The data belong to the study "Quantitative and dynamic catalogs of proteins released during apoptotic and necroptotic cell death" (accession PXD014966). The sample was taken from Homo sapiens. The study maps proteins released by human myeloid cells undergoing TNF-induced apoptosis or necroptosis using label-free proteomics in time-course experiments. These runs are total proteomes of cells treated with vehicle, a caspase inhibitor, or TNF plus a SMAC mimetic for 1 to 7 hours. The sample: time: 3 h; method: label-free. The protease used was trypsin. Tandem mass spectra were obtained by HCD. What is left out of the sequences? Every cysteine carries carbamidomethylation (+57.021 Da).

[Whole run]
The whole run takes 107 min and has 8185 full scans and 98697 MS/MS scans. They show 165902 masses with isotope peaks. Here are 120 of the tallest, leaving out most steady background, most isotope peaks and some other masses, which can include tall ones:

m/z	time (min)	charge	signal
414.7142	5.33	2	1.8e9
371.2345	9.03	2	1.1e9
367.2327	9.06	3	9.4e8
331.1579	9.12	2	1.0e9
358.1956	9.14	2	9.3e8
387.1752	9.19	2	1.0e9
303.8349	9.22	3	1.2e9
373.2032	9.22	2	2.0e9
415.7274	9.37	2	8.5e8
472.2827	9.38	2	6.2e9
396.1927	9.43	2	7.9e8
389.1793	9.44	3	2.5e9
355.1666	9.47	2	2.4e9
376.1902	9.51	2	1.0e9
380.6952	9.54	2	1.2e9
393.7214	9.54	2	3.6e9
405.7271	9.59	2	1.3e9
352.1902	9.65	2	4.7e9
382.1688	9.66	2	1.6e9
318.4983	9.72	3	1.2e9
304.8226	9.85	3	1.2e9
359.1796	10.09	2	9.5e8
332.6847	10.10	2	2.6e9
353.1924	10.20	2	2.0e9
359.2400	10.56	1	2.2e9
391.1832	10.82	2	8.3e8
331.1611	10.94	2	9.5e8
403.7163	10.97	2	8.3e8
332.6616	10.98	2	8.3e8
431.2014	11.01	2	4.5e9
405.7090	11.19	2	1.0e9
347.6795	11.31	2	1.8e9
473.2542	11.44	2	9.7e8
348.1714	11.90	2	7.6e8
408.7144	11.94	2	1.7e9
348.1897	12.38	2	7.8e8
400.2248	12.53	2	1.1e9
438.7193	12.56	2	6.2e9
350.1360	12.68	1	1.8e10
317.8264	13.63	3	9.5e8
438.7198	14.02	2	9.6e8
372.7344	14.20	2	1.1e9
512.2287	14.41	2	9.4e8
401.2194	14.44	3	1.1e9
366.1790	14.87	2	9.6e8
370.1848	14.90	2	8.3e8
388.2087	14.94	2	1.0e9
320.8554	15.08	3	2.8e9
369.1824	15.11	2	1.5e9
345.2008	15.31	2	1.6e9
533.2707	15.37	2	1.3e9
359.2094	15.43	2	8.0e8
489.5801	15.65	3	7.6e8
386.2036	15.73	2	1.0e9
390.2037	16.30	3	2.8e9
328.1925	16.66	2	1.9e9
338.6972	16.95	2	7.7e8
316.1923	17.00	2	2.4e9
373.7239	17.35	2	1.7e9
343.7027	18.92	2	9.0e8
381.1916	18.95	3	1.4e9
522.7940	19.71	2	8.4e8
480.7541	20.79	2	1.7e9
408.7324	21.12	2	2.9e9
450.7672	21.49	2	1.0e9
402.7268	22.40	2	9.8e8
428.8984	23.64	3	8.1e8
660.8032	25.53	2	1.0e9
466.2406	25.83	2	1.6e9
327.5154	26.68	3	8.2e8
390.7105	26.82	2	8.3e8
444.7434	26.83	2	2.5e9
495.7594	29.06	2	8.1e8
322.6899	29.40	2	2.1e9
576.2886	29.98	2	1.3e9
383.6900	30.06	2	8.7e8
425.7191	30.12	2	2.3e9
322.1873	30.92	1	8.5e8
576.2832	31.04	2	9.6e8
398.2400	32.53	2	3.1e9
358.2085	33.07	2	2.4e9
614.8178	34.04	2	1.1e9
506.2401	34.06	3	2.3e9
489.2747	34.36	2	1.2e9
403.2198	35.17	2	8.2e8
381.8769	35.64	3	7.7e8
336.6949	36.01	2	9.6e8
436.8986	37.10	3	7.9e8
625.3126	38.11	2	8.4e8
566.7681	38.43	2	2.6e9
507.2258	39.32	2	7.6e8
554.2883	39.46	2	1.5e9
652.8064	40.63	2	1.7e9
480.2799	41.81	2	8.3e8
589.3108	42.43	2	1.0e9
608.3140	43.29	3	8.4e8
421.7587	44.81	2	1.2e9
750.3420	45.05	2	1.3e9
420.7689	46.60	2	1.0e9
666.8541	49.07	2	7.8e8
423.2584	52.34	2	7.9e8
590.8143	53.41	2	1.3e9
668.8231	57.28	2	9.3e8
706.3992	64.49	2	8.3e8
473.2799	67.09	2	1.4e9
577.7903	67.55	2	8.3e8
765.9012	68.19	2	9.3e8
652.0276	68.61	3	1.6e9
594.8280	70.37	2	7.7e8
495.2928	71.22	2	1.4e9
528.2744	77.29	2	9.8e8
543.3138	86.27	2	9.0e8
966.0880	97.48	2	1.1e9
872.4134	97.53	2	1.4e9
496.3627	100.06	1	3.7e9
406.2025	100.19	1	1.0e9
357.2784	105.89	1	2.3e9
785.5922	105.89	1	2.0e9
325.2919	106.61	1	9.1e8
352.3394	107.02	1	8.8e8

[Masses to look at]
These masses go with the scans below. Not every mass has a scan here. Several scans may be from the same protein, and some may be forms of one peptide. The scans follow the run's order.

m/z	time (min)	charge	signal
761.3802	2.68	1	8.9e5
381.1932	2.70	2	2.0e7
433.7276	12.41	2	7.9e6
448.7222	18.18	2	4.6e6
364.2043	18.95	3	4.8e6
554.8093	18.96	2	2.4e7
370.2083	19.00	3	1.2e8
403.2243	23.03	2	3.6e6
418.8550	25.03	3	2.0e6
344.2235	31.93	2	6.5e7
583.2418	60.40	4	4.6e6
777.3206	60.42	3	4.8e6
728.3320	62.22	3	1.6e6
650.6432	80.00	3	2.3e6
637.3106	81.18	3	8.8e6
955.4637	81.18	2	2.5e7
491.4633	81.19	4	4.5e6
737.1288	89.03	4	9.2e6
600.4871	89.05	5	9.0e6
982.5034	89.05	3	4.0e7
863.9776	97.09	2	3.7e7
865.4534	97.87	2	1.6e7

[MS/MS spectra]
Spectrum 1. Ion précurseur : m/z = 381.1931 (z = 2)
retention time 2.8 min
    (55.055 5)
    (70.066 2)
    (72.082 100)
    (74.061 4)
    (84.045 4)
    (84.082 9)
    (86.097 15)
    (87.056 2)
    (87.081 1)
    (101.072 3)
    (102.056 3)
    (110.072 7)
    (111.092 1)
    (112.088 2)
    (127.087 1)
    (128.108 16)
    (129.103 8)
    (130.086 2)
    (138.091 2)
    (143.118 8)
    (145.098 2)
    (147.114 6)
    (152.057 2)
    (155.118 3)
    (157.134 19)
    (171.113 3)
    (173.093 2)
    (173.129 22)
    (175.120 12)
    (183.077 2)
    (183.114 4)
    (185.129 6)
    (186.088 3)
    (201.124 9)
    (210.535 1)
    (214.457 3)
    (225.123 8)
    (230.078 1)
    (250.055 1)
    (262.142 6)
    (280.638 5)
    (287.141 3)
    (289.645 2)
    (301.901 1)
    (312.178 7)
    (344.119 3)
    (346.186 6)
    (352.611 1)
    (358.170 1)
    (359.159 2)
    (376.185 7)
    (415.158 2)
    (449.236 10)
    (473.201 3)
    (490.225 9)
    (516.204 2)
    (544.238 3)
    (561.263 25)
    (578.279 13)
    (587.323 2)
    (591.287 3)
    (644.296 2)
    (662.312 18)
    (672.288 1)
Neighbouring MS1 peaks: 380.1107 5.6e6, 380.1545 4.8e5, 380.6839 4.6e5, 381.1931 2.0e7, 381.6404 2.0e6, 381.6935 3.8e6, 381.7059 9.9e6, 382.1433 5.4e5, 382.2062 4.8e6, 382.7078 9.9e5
Annotated peaks: 147.114 y1, 262.142 y2, 376.185 y3, 490.225 y4, 561.263 y5, 662.312 y6, 201.124 b2, 129.103 y1-18, 130.086 y1-17, 358.170 y3-18, 359.159 y3-17, 473.201 y4-17, 544.238 y5-17, 644.296 y6-18, 183.114 b2-18, 173.129 a2, 145.098 internal-TA-28, 173.093 internal-TA, 186.088 internal-AN, 230.078 internal-ND, 344.119 internal-NND, 415.158 internal-ANND, 72.082 immonium V, 74.061 immonium T, 84.082 immonium K-17, 87.056 immonium N
First choice: VTANNDK
Probability correct: 99%

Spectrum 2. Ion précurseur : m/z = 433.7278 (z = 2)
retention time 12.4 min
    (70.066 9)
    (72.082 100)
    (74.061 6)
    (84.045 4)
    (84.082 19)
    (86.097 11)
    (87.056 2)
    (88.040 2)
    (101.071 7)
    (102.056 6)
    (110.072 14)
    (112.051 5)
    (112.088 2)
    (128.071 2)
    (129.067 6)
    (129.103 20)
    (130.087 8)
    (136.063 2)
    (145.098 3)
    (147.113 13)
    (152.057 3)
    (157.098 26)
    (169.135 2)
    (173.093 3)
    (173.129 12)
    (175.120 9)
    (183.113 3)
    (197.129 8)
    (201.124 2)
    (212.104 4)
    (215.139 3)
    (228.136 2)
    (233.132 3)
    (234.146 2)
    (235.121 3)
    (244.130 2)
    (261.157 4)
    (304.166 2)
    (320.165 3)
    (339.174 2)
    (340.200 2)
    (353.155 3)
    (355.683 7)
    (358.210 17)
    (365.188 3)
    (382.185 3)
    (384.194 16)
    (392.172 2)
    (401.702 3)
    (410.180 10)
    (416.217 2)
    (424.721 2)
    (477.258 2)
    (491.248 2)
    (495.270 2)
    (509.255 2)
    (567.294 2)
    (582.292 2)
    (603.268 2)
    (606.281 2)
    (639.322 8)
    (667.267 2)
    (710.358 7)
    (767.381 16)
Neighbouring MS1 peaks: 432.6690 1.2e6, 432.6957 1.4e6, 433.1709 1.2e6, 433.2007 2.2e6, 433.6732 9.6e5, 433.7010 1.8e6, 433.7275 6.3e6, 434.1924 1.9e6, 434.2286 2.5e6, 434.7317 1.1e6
Annotated peaks: 147.113 y1, 261.157 y2, 358.210 y3, 495.270 y4, 639.322 y6, 320.165 y6^2, 710.358 y7, 355.683 y7^2, 767.381 y8, 384.194 y8^2, 157.098 b2, 228.136 b3, 130.087 y1-17, 244.130 y2-17, 340.200 y3-18, 477.258 y4-18, 129.103 a2, 424.721 precursor-18^2, 101.071 internal-GA-28, 129.067 internal-GA, 212.104 internal-PN, 235.121 internal-HP, 353.155 internal-AGSH, 70.066 immonium P, 72.082 immonium V, 84.082 immonium K-17, 87.056 immonium N, 110.072 immonium H
First choice: VGAGSHPNK
Probability correct: 99%

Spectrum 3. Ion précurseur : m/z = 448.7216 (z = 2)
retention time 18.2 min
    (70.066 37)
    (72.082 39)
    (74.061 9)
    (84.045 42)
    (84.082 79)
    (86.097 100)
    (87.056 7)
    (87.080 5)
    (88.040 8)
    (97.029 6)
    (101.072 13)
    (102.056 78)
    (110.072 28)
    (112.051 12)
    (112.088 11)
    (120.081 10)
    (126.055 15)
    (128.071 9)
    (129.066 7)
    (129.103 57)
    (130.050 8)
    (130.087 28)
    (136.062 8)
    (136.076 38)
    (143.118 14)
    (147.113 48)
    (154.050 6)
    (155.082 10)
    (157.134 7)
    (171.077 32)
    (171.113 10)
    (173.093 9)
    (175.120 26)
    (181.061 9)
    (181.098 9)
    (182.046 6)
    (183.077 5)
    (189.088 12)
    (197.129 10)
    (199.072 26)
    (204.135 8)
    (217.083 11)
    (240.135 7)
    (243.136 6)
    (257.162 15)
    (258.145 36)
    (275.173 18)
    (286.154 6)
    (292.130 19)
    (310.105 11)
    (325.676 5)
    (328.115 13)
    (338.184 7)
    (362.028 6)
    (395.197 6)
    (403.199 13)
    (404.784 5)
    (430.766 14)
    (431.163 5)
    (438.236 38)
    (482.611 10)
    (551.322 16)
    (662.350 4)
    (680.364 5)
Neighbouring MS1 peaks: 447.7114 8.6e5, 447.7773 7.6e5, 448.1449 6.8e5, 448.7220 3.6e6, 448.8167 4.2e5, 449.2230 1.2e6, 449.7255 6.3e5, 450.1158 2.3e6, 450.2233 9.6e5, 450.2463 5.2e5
Annotated peaks: 147.113 y1, 275.173 y2, 438.236 y3, 551.322 y4, 680.364 y5, 217.083 b2, 129.103 y1-18, 130.087 y1-17, 257.162 y2-18, 258.145 y2-17, 662.350 y5-18, 199.072 b2-18, 328.115 b3-18, 102.056 a1, 189.088 a2, 243.136 internal-EL, 292.130 internal-YQ, 84.045 immonium E-18, 84.082 immonium K-17, 86.097 immonium L/I, 101.072 immonium Q, 136.076 immonium Y
First choice: ESELYQK
Probability correct: 99%

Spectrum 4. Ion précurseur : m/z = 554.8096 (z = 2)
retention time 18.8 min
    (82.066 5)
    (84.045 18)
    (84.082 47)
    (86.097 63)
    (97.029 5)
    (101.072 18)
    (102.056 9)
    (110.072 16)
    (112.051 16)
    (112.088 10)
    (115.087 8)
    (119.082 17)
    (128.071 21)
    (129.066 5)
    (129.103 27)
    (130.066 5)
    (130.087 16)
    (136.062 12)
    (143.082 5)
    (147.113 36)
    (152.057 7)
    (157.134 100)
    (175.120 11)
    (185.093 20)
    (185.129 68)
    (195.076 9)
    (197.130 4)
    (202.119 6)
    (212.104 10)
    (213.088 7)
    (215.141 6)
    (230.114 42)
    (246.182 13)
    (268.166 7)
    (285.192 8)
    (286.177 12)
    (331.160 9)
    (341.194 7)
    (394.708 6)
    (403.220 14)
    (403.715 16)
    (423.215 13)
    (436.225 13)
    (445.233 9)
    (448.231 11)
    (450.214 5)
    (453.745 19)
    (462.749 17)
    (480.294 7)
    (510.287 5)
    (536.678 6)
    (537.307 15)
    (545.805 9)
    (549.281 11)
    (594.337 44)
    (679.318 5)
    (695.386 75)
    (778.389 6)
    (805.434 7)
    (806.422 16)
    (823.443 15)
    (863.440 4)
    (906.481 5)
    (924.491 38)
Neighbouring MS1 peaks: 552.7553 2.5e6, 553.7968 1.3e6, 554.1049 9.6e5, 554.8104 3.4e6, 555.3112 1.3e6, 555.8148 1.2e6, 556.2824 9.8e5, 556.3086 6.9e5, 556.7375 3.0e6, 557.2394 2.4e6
Annotated peaks: 147.113 y1, 246.182 y2, 480.294 y4, 594.337 y6, 695.386 y7, 823.443 y8, 924.491 y9, 462.749 y9^2, 185.129 b2, 286.177 b3, 863.440 b9, 129.103 y1-18, 130.087 y1-17, 805.434 y8-18, 806.422 y8-17, 403.220 y8-18^2, 403.715 y8-17^2, 906.481 y9-18, 453.745 y9-18^2, 510.287 y10-18^2, 268.166 b3-18, 423.215 b9-18^2, 157.134 a2, 545.805 precursor-18^2, 197.130 internal-LT-18, 202.119 internal-TQ-28, 212.104 internal-GGP, 215.141 internal-LT, 230.114 internal-TQ, 331.160 internal-TQT, 84.045 immonium Q-17, 84.082 immonium K-17, 86.097 immonium L/I, 101.072 immonium Q, 110.072 immonium H
First choice: ALTQTGGPHVK
Probability correct: 99%

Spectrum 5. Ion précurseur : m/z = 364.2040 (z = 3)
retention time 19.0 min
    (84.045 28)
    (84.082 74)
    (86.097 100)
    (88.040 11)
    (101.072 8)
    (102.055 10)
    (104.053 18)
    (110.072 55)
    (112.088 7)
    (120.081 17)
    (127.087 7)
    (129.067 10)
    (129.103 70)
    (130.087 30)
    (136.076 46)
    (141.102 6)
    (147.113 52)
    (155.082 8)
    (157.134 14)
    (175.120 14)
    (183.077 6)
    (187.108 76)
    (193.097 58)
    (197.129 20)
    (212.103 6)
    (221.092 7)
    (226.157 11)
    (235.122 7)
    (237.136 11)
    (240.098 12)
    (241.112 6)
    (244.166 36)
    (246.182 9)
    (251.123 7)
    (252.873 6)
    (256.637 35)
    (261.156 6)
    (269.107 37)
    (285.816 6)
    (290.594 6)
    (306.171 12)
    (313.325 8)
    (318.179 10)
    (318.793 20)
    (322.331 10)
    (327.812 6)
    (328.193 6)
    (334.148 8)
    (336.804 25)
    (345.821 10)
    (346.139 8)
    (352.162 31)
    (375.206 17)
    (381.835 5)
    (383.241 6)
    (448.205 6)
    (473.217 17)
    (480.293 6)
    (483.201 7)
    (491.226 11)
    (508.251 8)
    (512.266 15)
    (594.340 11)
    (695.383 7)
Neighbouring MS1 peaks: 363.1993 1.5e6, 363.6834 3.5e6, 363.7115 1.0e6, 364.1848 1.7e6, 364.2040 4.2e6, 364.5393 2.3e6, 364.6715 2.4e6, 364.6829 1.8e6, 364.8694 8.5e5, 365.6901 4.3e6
Relative to scan 4, the neutral mass is about 18.01 Da lighter. Shared peaks include scan 4's y1, y2, y4, y6 and y7.
Annotated peaks: 147.113 y1, 246.182 y2, 383.241 y3, 480.293 y4, 594.340 y6, 695.383 y7, 129.103 y1-18, 130.087 y1-17, 157.134 a2, 212.103 internal-GGP, 84.045 immonium Q-17, 84.082 immonium K-17, 86.097 immonium L/I, 101.072 immonium Q, 110.072 immonium H
First choice: ALT(-18.01)QTGGPHVK
Probability correct: 65%
Close rivals: ALTQT(-18.01)GGPHVK - 5%
The doubt is over which residue is modified.

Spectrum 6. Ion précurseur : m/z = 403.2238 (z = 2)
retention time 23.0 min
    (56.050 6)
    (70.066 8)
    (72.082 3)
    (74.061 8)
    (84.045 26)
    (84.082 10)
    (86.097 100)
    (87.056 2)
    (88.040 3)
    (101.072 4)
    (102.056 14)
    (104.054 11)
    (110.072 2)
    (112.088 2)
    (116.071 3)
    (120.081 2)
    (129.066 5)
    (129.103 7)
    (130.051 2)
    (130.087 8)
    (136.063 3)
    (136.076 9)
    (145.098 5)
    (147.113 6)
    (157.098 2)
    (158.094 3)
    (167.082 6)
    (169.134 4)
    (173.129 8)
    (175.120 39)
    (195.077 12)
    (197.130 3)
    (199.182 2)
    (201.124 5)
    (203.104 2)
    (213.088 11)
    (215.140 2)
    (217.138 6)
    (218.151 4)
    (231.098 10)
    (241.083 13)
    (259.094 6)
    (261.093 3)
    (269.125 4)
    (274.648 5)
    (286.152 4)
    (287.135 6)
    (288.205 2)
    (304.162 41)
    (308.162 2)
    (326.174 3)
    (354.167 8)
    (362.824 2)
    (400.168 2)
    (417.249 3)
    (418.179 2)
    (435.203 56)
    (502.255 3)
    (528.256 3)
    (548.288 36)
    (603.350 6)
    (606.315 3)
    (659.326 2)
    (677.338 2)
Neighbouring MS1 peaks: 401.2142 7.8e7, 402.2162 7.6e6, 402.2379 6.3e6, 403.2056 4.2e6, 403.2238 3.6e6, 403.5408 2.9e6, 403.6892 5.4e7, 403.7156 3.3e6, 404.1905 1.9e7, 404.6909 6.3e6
Annotated peaks: 175.120 y1, 304.162 y2, 417.249 y3, 603.350 y5, 203.104 b2, 158.094 y1-17, 286.152 y2-18, 287.135 y2-17, 74.061 a1, 72.082 immonium V, 84.045 immonium E-18, 86.097 immonium L/I, 102.056 immonium E, 112.088 immonium R-17
First choice: TTSVLER
Probability correct: 80%
Close rivals: TTSVIER - 10%
Mass alone cannot separate the I and L versions.

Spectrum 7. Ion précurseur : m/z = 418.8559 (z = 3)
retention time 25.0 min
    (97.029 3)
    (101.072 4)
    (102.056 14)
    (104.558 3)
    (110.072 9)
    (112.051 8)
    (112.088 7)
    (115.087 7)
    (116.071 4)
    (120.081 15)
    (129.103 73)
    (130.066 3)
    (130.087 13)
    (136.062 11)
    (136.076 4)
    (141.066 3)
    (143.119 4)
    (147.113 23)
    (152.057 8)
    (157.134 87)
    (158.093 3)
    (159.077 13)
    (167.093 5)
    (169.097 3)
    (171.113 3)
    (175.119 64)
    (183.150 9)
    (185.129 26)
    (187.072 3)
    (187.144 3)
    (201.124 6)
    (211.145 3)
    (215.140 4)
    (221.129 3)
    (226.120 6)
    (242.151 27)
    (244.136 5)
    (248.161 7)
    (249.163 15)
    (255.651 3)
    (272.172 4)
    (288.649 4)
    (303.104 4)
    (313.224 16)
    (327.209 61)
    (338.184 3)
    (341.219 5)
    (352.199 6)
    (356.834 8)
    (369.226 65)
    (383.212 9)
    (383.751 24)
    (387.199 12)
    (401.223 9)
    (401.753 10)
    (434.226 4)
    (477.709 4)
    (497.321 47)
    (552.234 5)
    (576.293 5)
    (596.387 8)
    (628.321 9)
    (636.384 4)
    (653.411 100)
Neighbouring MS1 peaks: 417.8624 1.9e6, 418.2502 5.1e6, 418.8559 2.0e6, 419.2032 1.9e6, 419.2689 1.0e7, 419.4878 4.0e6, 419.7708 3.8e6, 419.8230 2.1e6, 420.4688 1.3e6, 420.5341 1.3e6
Annotated peaks: none made
First choice: unassigned

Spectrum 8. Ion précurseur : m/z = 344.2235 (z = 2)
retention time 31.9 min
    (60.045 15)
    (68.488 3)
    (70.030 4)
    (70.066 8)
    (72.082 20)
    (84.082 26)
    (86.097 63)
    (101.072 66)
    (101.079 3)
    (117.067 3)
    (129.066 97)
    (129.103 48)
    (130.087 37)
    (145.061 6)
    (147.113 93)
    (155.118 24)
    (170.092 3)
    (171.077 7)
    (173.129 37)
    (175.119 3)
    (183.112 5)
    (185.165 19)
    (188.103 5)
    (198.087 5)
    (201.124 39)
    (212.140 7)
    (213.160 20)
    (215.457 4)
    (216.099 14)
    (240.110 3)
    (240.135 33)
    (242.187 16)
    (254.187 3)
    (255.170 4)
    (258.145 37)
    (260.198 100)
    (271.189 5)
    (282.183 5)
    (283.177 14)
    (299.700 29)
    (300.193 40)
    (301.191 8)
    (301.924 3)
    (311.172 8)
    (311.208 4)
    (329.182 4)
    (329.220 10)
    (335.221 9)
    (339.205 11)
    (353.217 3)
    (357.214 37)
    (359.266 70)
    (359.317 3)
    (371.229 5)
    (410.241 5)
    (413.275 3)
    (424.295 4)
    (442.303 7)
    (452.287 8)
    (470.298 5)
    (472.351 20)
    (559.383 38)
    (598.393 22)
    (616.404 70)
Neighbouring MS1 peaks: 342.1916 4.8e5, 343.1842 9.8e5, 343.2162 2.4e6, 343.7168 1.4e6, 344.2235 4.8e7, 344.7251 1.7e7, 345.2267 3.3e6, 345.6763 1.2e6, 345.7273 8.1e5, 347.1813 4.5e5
Annotated peaks: 147.113 y1, 260.198 y2, 359.266 y3, 472.351 y4, 559.383 y5, 616.404 y6, 129.066 b2, 216.099 b3, 329.182 b4, 129.103 y1-18, 130.087 y1-17, 242.187 y2-18, 271.189 y5-18^2, 598.393 y6-18, 299.700 y6-18^2, 300.193 y6-17^2, 198.087 b3-18, 311.172 b4-18, 410.241 b5-18, 101.072 a2, 188.103 a3, 335.221 precursor-18^2, 117.067 internal-GS-28, 145.061 internal-GS, 173.129 internal-SI-28, 183.112 internal-SI-18, 185.165 internal-IV-28, 201.124 internal-SI, 213.160 internal-IV, 240.135 internal-GSI-18, 258.145 internal-GSI, 357.214 internal-GSIV, 413.275 internal-SIVL, 60.045 immonium S, 72.082 immonium V, 84.082 immonium K-17, 86.097 immonium L/I
First choice: AGSIVLK
Probability correct: 95%

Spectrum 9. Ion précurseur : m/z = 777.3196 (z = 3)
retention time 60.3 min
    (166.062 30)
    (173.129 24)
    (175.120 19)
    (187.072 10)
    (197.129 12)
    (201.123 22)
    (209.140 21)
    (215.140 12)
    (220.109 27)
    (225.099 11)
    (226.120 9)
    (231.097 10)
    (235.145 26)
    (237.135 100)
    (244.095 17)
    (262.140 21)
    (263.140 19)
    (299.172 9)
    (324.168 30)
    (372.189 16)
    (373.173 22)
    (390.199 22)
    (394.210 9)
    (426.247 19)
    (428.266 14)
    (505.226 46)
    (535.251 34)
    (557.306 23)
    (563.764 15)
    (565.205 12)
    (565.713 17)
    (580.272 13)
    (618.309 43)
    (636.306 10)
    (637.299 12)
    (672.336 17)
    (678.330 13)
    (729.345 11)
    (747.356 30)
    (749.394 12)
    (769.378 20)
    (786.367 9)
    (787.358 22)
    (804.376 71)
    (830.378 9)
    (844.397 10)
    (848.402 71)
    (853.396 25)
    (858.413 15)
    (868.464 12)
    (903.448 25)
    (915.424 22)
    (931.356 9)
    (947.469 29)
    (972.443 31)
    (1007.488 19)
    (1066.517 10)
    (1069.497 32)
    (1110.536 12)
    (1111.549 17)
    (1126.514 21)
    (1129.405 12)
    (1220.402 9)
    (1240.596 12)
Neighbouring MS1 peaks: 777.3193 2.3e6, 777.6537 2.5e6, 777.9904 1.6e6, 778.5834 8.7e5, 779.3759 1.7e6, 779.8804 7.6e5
Annotated peaks: 262.140 y2, 390.199 y3, 505.226 y4, 618.309 y5, 747.356 y6, 848.402 y7, 947.469 y8, 1110.536 y9, 237.135 b2, 324.168 b3, 636.306 b7, 749.394 b8, 931.356 b9, 372.189 y3-18, 373.173 y3-17, 729.345 y6-18, 209.140 a2, 1111.549 y9 iso1
First choice: VHSPSGALEECYVTEIDQDK + an iron(III) ion in place of three protons (+52.911 Da) (site open)
Probability correct: 90%

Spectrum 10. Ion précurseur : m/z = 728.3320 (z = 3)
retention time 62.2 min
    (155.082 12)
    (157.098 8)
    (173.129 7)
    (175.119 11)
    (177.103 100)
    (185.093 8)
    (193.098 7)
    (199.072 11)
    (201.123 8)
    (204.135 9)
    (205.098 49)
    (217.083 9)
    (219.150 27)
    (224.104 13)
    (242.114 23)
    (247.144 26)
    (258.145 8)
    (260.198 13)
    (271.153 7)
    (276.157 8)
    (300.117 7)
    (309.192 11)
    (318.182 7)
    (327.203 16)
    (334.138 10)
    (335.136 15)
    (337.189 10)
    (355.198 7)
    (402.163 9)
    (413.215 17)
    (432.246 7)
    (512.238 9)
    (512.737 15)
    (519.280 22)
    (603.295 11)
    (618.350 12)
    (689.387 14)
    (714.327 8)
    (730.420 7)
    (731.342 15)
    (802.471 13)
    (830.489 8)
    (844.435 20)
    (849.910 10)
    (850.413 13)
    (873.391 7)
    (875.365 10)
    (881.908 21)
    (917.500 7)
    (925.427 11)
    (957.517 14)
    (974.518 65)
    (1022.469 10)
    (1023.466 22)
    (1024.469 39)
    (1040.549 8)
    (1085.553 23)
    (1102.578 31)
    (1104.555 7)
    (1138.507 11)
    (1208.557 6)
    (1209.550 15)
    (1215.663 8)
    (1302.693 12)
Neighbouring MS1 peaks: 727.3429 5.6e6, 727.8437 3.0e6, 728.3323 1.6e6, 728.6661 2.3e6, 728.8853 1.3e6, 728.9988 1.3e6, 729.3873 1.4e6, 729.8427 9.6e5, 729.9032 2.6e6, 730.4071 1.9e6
Annotated peaks: 276.157 y2, 413.215 y3, 603.295 y4, 731.342 y5, 844.435 y6, 957.517 y7, 1104.555 y8, 881.908 y15^2, 925.427 y16^2, 205.098 b2, 334.138 b3, 258.145 y2-18, 714.327 y5-17, 1040.549 y8-64, 849.910 y15-64^2, 873.391 y15-17^2, 177.103 a2, 300.117 internal-PSD, 850.413 y15-64^2 iso1
First choice: GFESPSDNSSAM(+15.99)LLQW(+3.99)HEK
Probability correct: 90%

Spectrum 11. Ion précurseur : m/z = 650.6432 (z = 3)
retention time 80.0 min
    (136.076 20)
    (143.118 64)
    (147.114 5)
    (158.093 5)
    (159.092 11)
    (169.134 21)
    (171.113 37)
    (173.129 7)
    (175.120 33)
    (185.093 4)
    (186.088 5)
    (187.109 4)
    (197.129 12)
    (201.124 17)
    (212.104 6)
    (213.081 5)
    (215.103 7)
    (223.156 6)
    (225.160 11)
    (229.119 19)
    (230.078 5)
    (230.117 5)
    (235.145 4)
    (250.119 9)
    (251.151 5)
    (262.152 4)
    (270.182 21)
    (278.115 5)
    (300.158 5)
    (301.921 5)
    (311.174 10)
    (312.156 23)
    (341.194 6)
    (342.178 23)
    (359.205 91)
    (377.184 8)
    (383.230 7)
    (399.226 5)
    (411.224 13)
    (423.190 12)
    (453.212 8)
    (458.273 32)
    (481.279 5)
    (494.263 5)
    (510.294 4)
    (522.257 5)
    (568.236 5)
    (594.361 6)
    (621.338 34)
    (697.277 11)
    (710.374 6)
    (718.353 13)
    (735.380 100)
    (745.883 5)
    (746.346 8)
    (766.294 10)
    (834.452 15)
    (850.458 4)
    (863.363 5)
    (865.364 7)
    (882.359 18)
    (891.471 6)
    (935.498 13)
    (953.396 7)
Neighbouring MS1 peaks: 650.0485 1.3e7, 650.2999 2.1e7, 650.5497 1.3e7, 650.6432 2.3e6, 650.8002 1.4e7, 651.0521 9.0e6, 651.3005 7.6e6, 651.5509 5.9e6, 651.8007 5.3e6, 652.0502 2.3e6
Annotated peaks: 175.120 y1, 262.152 y2, 359.205 y3, 458.273 y4, 621.338 y5, 311.174 y5^2, 735.380 y6, 834.452 y7, 935.498 y8, 215.103 b2, 158.093 y1-17, 341.194 y3-18, 342.178 y3-17, 718.353 y6-17, 187.109 a2, 169.134 internal-VP-28, 173.129 internal-TV-28, 185.093 internal-PS, 186.088 internal-NA, 197.129 internal-VP, 201.124 internal-TV, 212.104 internal-TQ-18, 230.078 internal-DN, 230.117 internal-TQ, 250.119 internal-NY-28, 278.115 internal-NY, 377.184 internal-VNY, 136.076 immonium Y
First choice: DVVDNADGTQTVNYVPSR
Probability correct: 99%

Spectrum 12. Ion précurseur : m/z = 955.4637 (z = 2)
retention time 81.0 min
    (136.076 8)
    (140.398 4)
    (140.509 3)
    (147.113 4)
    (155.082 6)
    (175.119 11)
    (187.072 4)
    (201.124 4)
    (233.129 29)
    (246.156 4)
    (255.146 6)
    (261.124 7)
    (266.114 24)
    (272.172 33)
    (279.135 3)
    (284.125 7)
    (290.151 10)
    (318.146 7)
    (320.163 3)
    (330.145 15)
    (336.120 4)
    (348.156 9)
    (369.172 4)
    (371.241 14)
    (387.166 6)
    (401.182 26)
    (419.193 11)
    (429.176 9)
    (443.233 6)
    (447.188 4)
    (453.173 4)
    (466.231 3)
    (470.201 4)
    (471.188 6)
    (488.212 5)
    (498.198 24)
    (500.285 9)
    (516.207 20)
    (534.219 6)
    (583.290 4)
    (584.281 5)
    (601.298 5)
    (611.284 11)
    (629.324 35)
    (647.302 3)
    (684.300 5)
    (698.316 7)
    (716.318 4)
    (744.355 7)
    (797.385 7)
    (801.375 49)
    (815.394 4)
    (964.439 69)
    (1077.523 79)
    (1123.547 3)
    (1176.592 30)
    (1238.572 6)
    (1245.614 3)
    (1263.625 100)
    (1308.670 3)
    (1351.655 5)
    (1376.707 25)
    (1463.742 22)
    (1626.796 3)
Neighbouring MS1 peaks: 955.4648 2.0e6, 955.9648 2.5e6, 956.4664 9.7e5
Annotated peaks: 175.119 y1, 272.172 y2, 371.241 y3, 500.285 y4, 629.324 y5, 744.355 y6, 801.375 y7, 964.439 y8, 1077.523 y9, 1176.592 y10, 1263.625 y11, 1376.707 y12, 1463.742 y13, 1626.796 y14, 187.072 b2, 284.125 b3, 447.188 b4, 534.219 b5, 647.302 b6, 255.146 y2-17, 1245.614 y11-18, 266.114 b3-18, 429.176 b4-18, 516.207 b5-18, 815.394 b8-18, 419.193 a4, 155.082 internal-GP, 201.124 internal-SI, 233.129 internal-PY-28, 261.124 internal-PY, 318.146 internal-GPY, 330.145 internal-PYS-18, 336.120 internal-YGD, 348.156 internal-PYS, 136.076 immonium Y
First choice: EGPYSISVLYGDEEVPR
Probability correct: 99%

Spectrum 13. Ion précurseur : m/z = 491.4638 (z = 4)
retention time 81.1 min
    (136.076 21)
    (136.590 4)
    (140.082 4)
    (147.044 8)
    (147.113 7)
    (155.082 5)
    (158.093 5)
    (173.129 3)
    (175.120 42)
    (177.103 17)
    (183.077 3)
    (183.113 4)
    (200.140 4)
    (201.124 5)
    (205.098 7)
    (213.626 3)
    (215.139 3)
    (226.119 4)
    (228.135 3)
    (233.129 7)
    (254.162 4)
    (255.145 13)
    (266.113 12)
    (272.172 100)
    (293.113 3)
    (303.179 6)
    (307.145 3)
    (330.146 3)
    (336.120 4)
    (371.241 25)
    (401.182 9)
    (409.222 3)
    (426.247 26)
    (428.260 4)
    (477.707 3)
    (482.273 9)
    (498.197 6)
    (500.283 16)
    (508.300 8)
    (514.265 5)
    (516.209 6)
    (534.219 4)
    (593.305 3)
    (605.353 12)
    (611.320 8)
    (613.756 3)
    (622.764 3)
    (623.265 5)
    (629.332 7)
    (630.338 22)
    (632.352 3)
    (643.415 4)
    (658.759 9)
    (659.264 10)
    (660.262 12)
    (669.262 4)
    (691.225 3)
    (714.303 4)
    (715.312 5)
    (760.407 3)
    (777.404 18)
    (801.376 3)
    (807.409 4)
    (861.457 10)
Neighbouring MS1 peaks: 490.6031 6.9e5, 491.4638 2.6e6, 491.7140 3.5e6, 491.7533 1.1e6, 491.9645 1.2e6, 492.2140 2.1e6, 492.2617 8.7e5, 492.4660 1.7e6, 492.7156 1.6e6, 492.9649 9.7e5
Annotated peaks: 175.120 y1, 272.172 y2, 136.590 y2^2, 371.241 y3, 500.283 y4, 629.332 y5, 715.312 y12^2, 534.219 b5, 158.093 y1-17, 254.162 y2-18, 255.145 y2-17, 482.273 y4-18, 611.320 y5-18, 266.113 b3-18, 516.209 b5-18, 155.082 internal-GP, 173.129 internal-SI-28, 183.113 internal-SI-18, 201.124 internal-SI, 136.076 immonium Y
First choice: EGPYSISVLYGDEEVPR plus an iron(III) ion in place of three protons (+52.911 Da), site not determined
Probability correct: 40%

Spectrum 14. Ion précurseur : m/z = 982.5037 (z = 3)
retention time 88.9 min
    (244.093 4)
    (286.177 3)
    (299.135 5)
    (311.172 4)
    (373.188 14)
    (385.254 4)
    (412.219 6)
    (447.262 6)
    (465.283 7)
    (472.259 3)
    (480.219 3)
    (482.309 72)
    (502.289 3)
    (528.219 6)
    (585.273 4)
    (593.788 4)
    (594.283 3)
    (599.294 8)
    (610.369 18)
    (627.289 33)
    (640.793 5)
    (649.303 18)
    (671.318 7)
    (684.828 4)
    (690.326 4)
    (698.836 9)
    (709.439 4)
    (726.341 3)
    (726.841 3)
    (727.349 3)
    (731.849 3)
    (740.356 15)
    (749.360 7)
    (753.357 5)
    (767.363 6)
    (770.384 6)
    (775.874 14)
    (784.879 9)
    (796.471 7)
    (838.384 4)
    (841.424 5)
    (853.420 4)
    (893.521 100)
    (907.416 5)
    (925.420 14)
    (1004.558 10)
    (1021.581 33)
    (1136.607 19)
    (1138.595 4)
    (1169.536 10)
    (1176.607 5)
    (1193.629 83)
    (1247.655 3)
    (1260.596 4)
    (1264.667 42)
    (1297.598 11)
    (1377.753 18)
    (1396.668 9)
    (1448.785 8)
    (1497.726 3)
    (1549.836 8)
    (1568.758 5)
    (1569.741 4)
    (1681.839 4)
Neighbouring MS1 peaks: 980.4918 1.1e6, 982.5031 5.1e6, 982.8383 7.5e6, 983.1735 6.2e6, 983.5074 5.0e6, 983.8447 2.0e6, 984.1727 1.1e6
Annotated peaks: 385.254 y3, 482.309 y4, 610.369 y5, 709.439 y6, 796.471 y7, 893.521 y8, 447.262 y8^2, 1021.581 y9, 1136.607 y10, 1193.629 y11, 1264.667 y12, 1377.753 y13, 1448.785 y14, 1549.836 y15, 528.219 b5, 627.289 b6, 838.384 b8, 925.420 b9, 1169.536 b11, 585.273 b11^2, 1297.598 b12, 649.303 b12^2, 1396.668 b13, 698.836 b13^2, 1497.726 b14, 749.360 b14^2, 1568.758 b15, 784.879 b15^2, 1681.839 b16, 841.424 b16^2, 465.283 y4-17, 1004.558 y9-17, 502.289 y9-18^2, 1176.607 y11-17, 907.416 b9-18, 640.793 b12-17^2, 690.326 b13-17^2, 740.356 b14-18^2, 775.874 b15-18^2, 599.294 a6, 244.093 internal-DQ, 286.177 internal-TAL, 299.135 internal-PNS, 311.172 internal-VPN, 373.188 internal-PFQ, 412.219 internal-QPSV, 472.259 internal-PFQV, 671.318 internal-PNSPFQ
First choice: FGGEHVPNSPFQVTALAGDQPSVQPPLR
Probability correct: 99%

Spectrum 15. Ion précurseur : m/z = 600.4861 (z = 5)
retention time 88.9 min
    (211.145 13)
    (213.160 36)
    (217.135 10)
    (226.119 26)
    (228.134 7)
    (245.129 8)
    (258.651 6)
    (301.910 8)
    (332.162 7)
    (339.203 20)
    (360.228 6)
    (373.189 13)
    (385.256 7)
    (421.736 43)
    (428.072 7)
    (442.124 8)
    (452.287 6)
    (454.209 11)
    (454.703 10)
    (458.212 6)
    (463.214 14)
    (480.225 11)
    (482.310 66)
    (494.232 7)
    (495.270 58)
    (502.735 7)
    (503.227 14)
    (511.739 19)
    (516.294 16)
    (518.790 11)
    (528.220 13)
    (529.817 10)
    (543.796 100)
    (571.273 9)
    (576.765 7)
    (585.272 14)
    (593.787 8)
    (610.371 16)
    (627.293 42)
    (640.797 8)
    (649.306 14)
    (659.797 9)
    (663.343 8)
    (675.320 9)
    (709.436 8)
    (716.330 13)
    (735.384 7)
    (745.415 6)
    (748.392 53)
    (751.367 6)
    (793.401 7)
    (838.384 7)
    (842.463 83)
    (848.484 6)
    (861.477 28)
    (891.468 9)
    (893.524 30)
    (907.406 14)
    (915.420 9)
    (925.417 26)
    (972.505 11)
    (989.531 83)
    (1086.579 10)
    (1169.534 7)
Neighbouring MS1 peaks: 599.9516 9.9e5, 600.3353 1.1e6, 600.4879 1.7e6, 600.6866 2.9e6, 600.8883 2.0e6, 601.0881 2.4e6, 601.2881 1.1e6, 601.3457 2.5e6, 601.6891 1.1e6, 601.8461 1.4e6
Annotated peaks: 385.256 y3, 482.310 y4, 610.371 y5, 709.436 y6, 893.524 y8, 528.220 b5, 627.293 b6, 838.384 b8, 925.417 b9, 463.214 b9^2, 511.739 b10^2, 1169.534 b11, 585.272 b11^2, 649.306 b12^2, 907.406 b9-18, 454.209 b9-18^2, 454.703 b9-17^2, 502.735 b10-18^2, 503.227 b10-17^2, 576.765 b11-17^2, 640.797 b12-17^2, 332.162 internal-SPF, 373.189 internal-PFQ
First choice: FGGEHVPNSPFQVTALAGDQPSVQPPLR plus an iron(III) ion in place of three protons (+52.911 Da), site not determined
Probability correct: 40%

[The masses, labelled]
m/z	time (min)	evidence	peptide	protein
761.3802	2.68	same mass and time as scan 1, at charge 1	VTANNDK	FLNA
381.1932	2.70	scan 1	VTANNDK	FLNA
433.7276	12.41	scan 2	VGAGSHPNK	FLNA
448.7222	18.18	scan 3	ESELYQK	POLD1
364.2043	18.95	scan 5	ALT(-18.01)QTGGPHVK (uncertain)	FLNA, if the peptide is right
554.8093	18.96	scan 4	ALTQTGGPHVK	FLNA
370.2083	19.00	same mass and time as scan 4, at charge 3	ALTQTGGPHVK	FLNA
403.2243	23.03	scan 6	TTSVLER (I or L uncertain)	TTC27 (or a close relative)
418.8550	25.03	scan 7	unassigned	-
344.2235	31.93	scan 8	AGSIVLK	ARPC5
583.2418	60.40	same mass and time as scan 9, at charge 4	VHSPSGALEECYVTEIDQDK + an iron(III) ion in place of three protons (+52.911 Da) (site open)	FLNA
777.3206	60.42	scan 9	VHSPSGALEECYVTEIDQDK and an iron(III) ion in place of three protons (+52.911 Da), position not fixed by the fragments	FLNA
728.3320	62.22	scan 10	GFESPSDNSSAM(+15.99)LLQW(+3.99)HEK	ARPC5
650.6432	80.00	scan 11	DVVDNADGTQTVNYVPSR	FLNA
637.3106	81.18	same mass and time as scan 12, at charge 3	EGPYSISVLYGDEEVPR	FLNA
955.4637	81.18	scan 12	EGPYSISVLYGDEEVPR	FLNA
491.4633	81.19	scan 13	EGPYSISVLYGDEEVPR plus an iron(III) ion in place of three protons (+52.911 Da), site not determined (only a guess)	FLNA, if the peptide is right
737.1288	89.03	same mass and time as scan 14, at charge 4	FGGEHVPNSPFQVTALAGDQPSVQPPLR	FLNA
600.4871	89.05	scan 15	FGGEHVPNSPFQVTALAGDQPSVQPPLR with an iron(III) ion in place of three protons (+52.911 Da) (unlocalised) (only a guess)	FLNA, if the peptide is right
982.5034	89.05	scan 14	FGGEHVPNSPFQVTALAGDQPSVQPPLR	FLNA
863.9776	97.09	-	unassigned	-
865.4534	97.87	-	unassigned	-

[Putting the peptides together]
- Scans 1, 2, 4, 9, 11, 12 and 14: 7 peptides of Filamin-A (FLNA, P21333). These scans cover residues 332-338, 763-771, 1284-1294, 1498-1532, 1726-1753 and 2368-2387 of its 2647 residues. Scans 5, 13 and 15 may belong here too.
- Scans 8 and 10: 2 peptides of Actin-related protein 2/3 complex subunit 5 (ARPC5, O15511). These scans cover residues 75-81 and 113-131 of its 151 residues.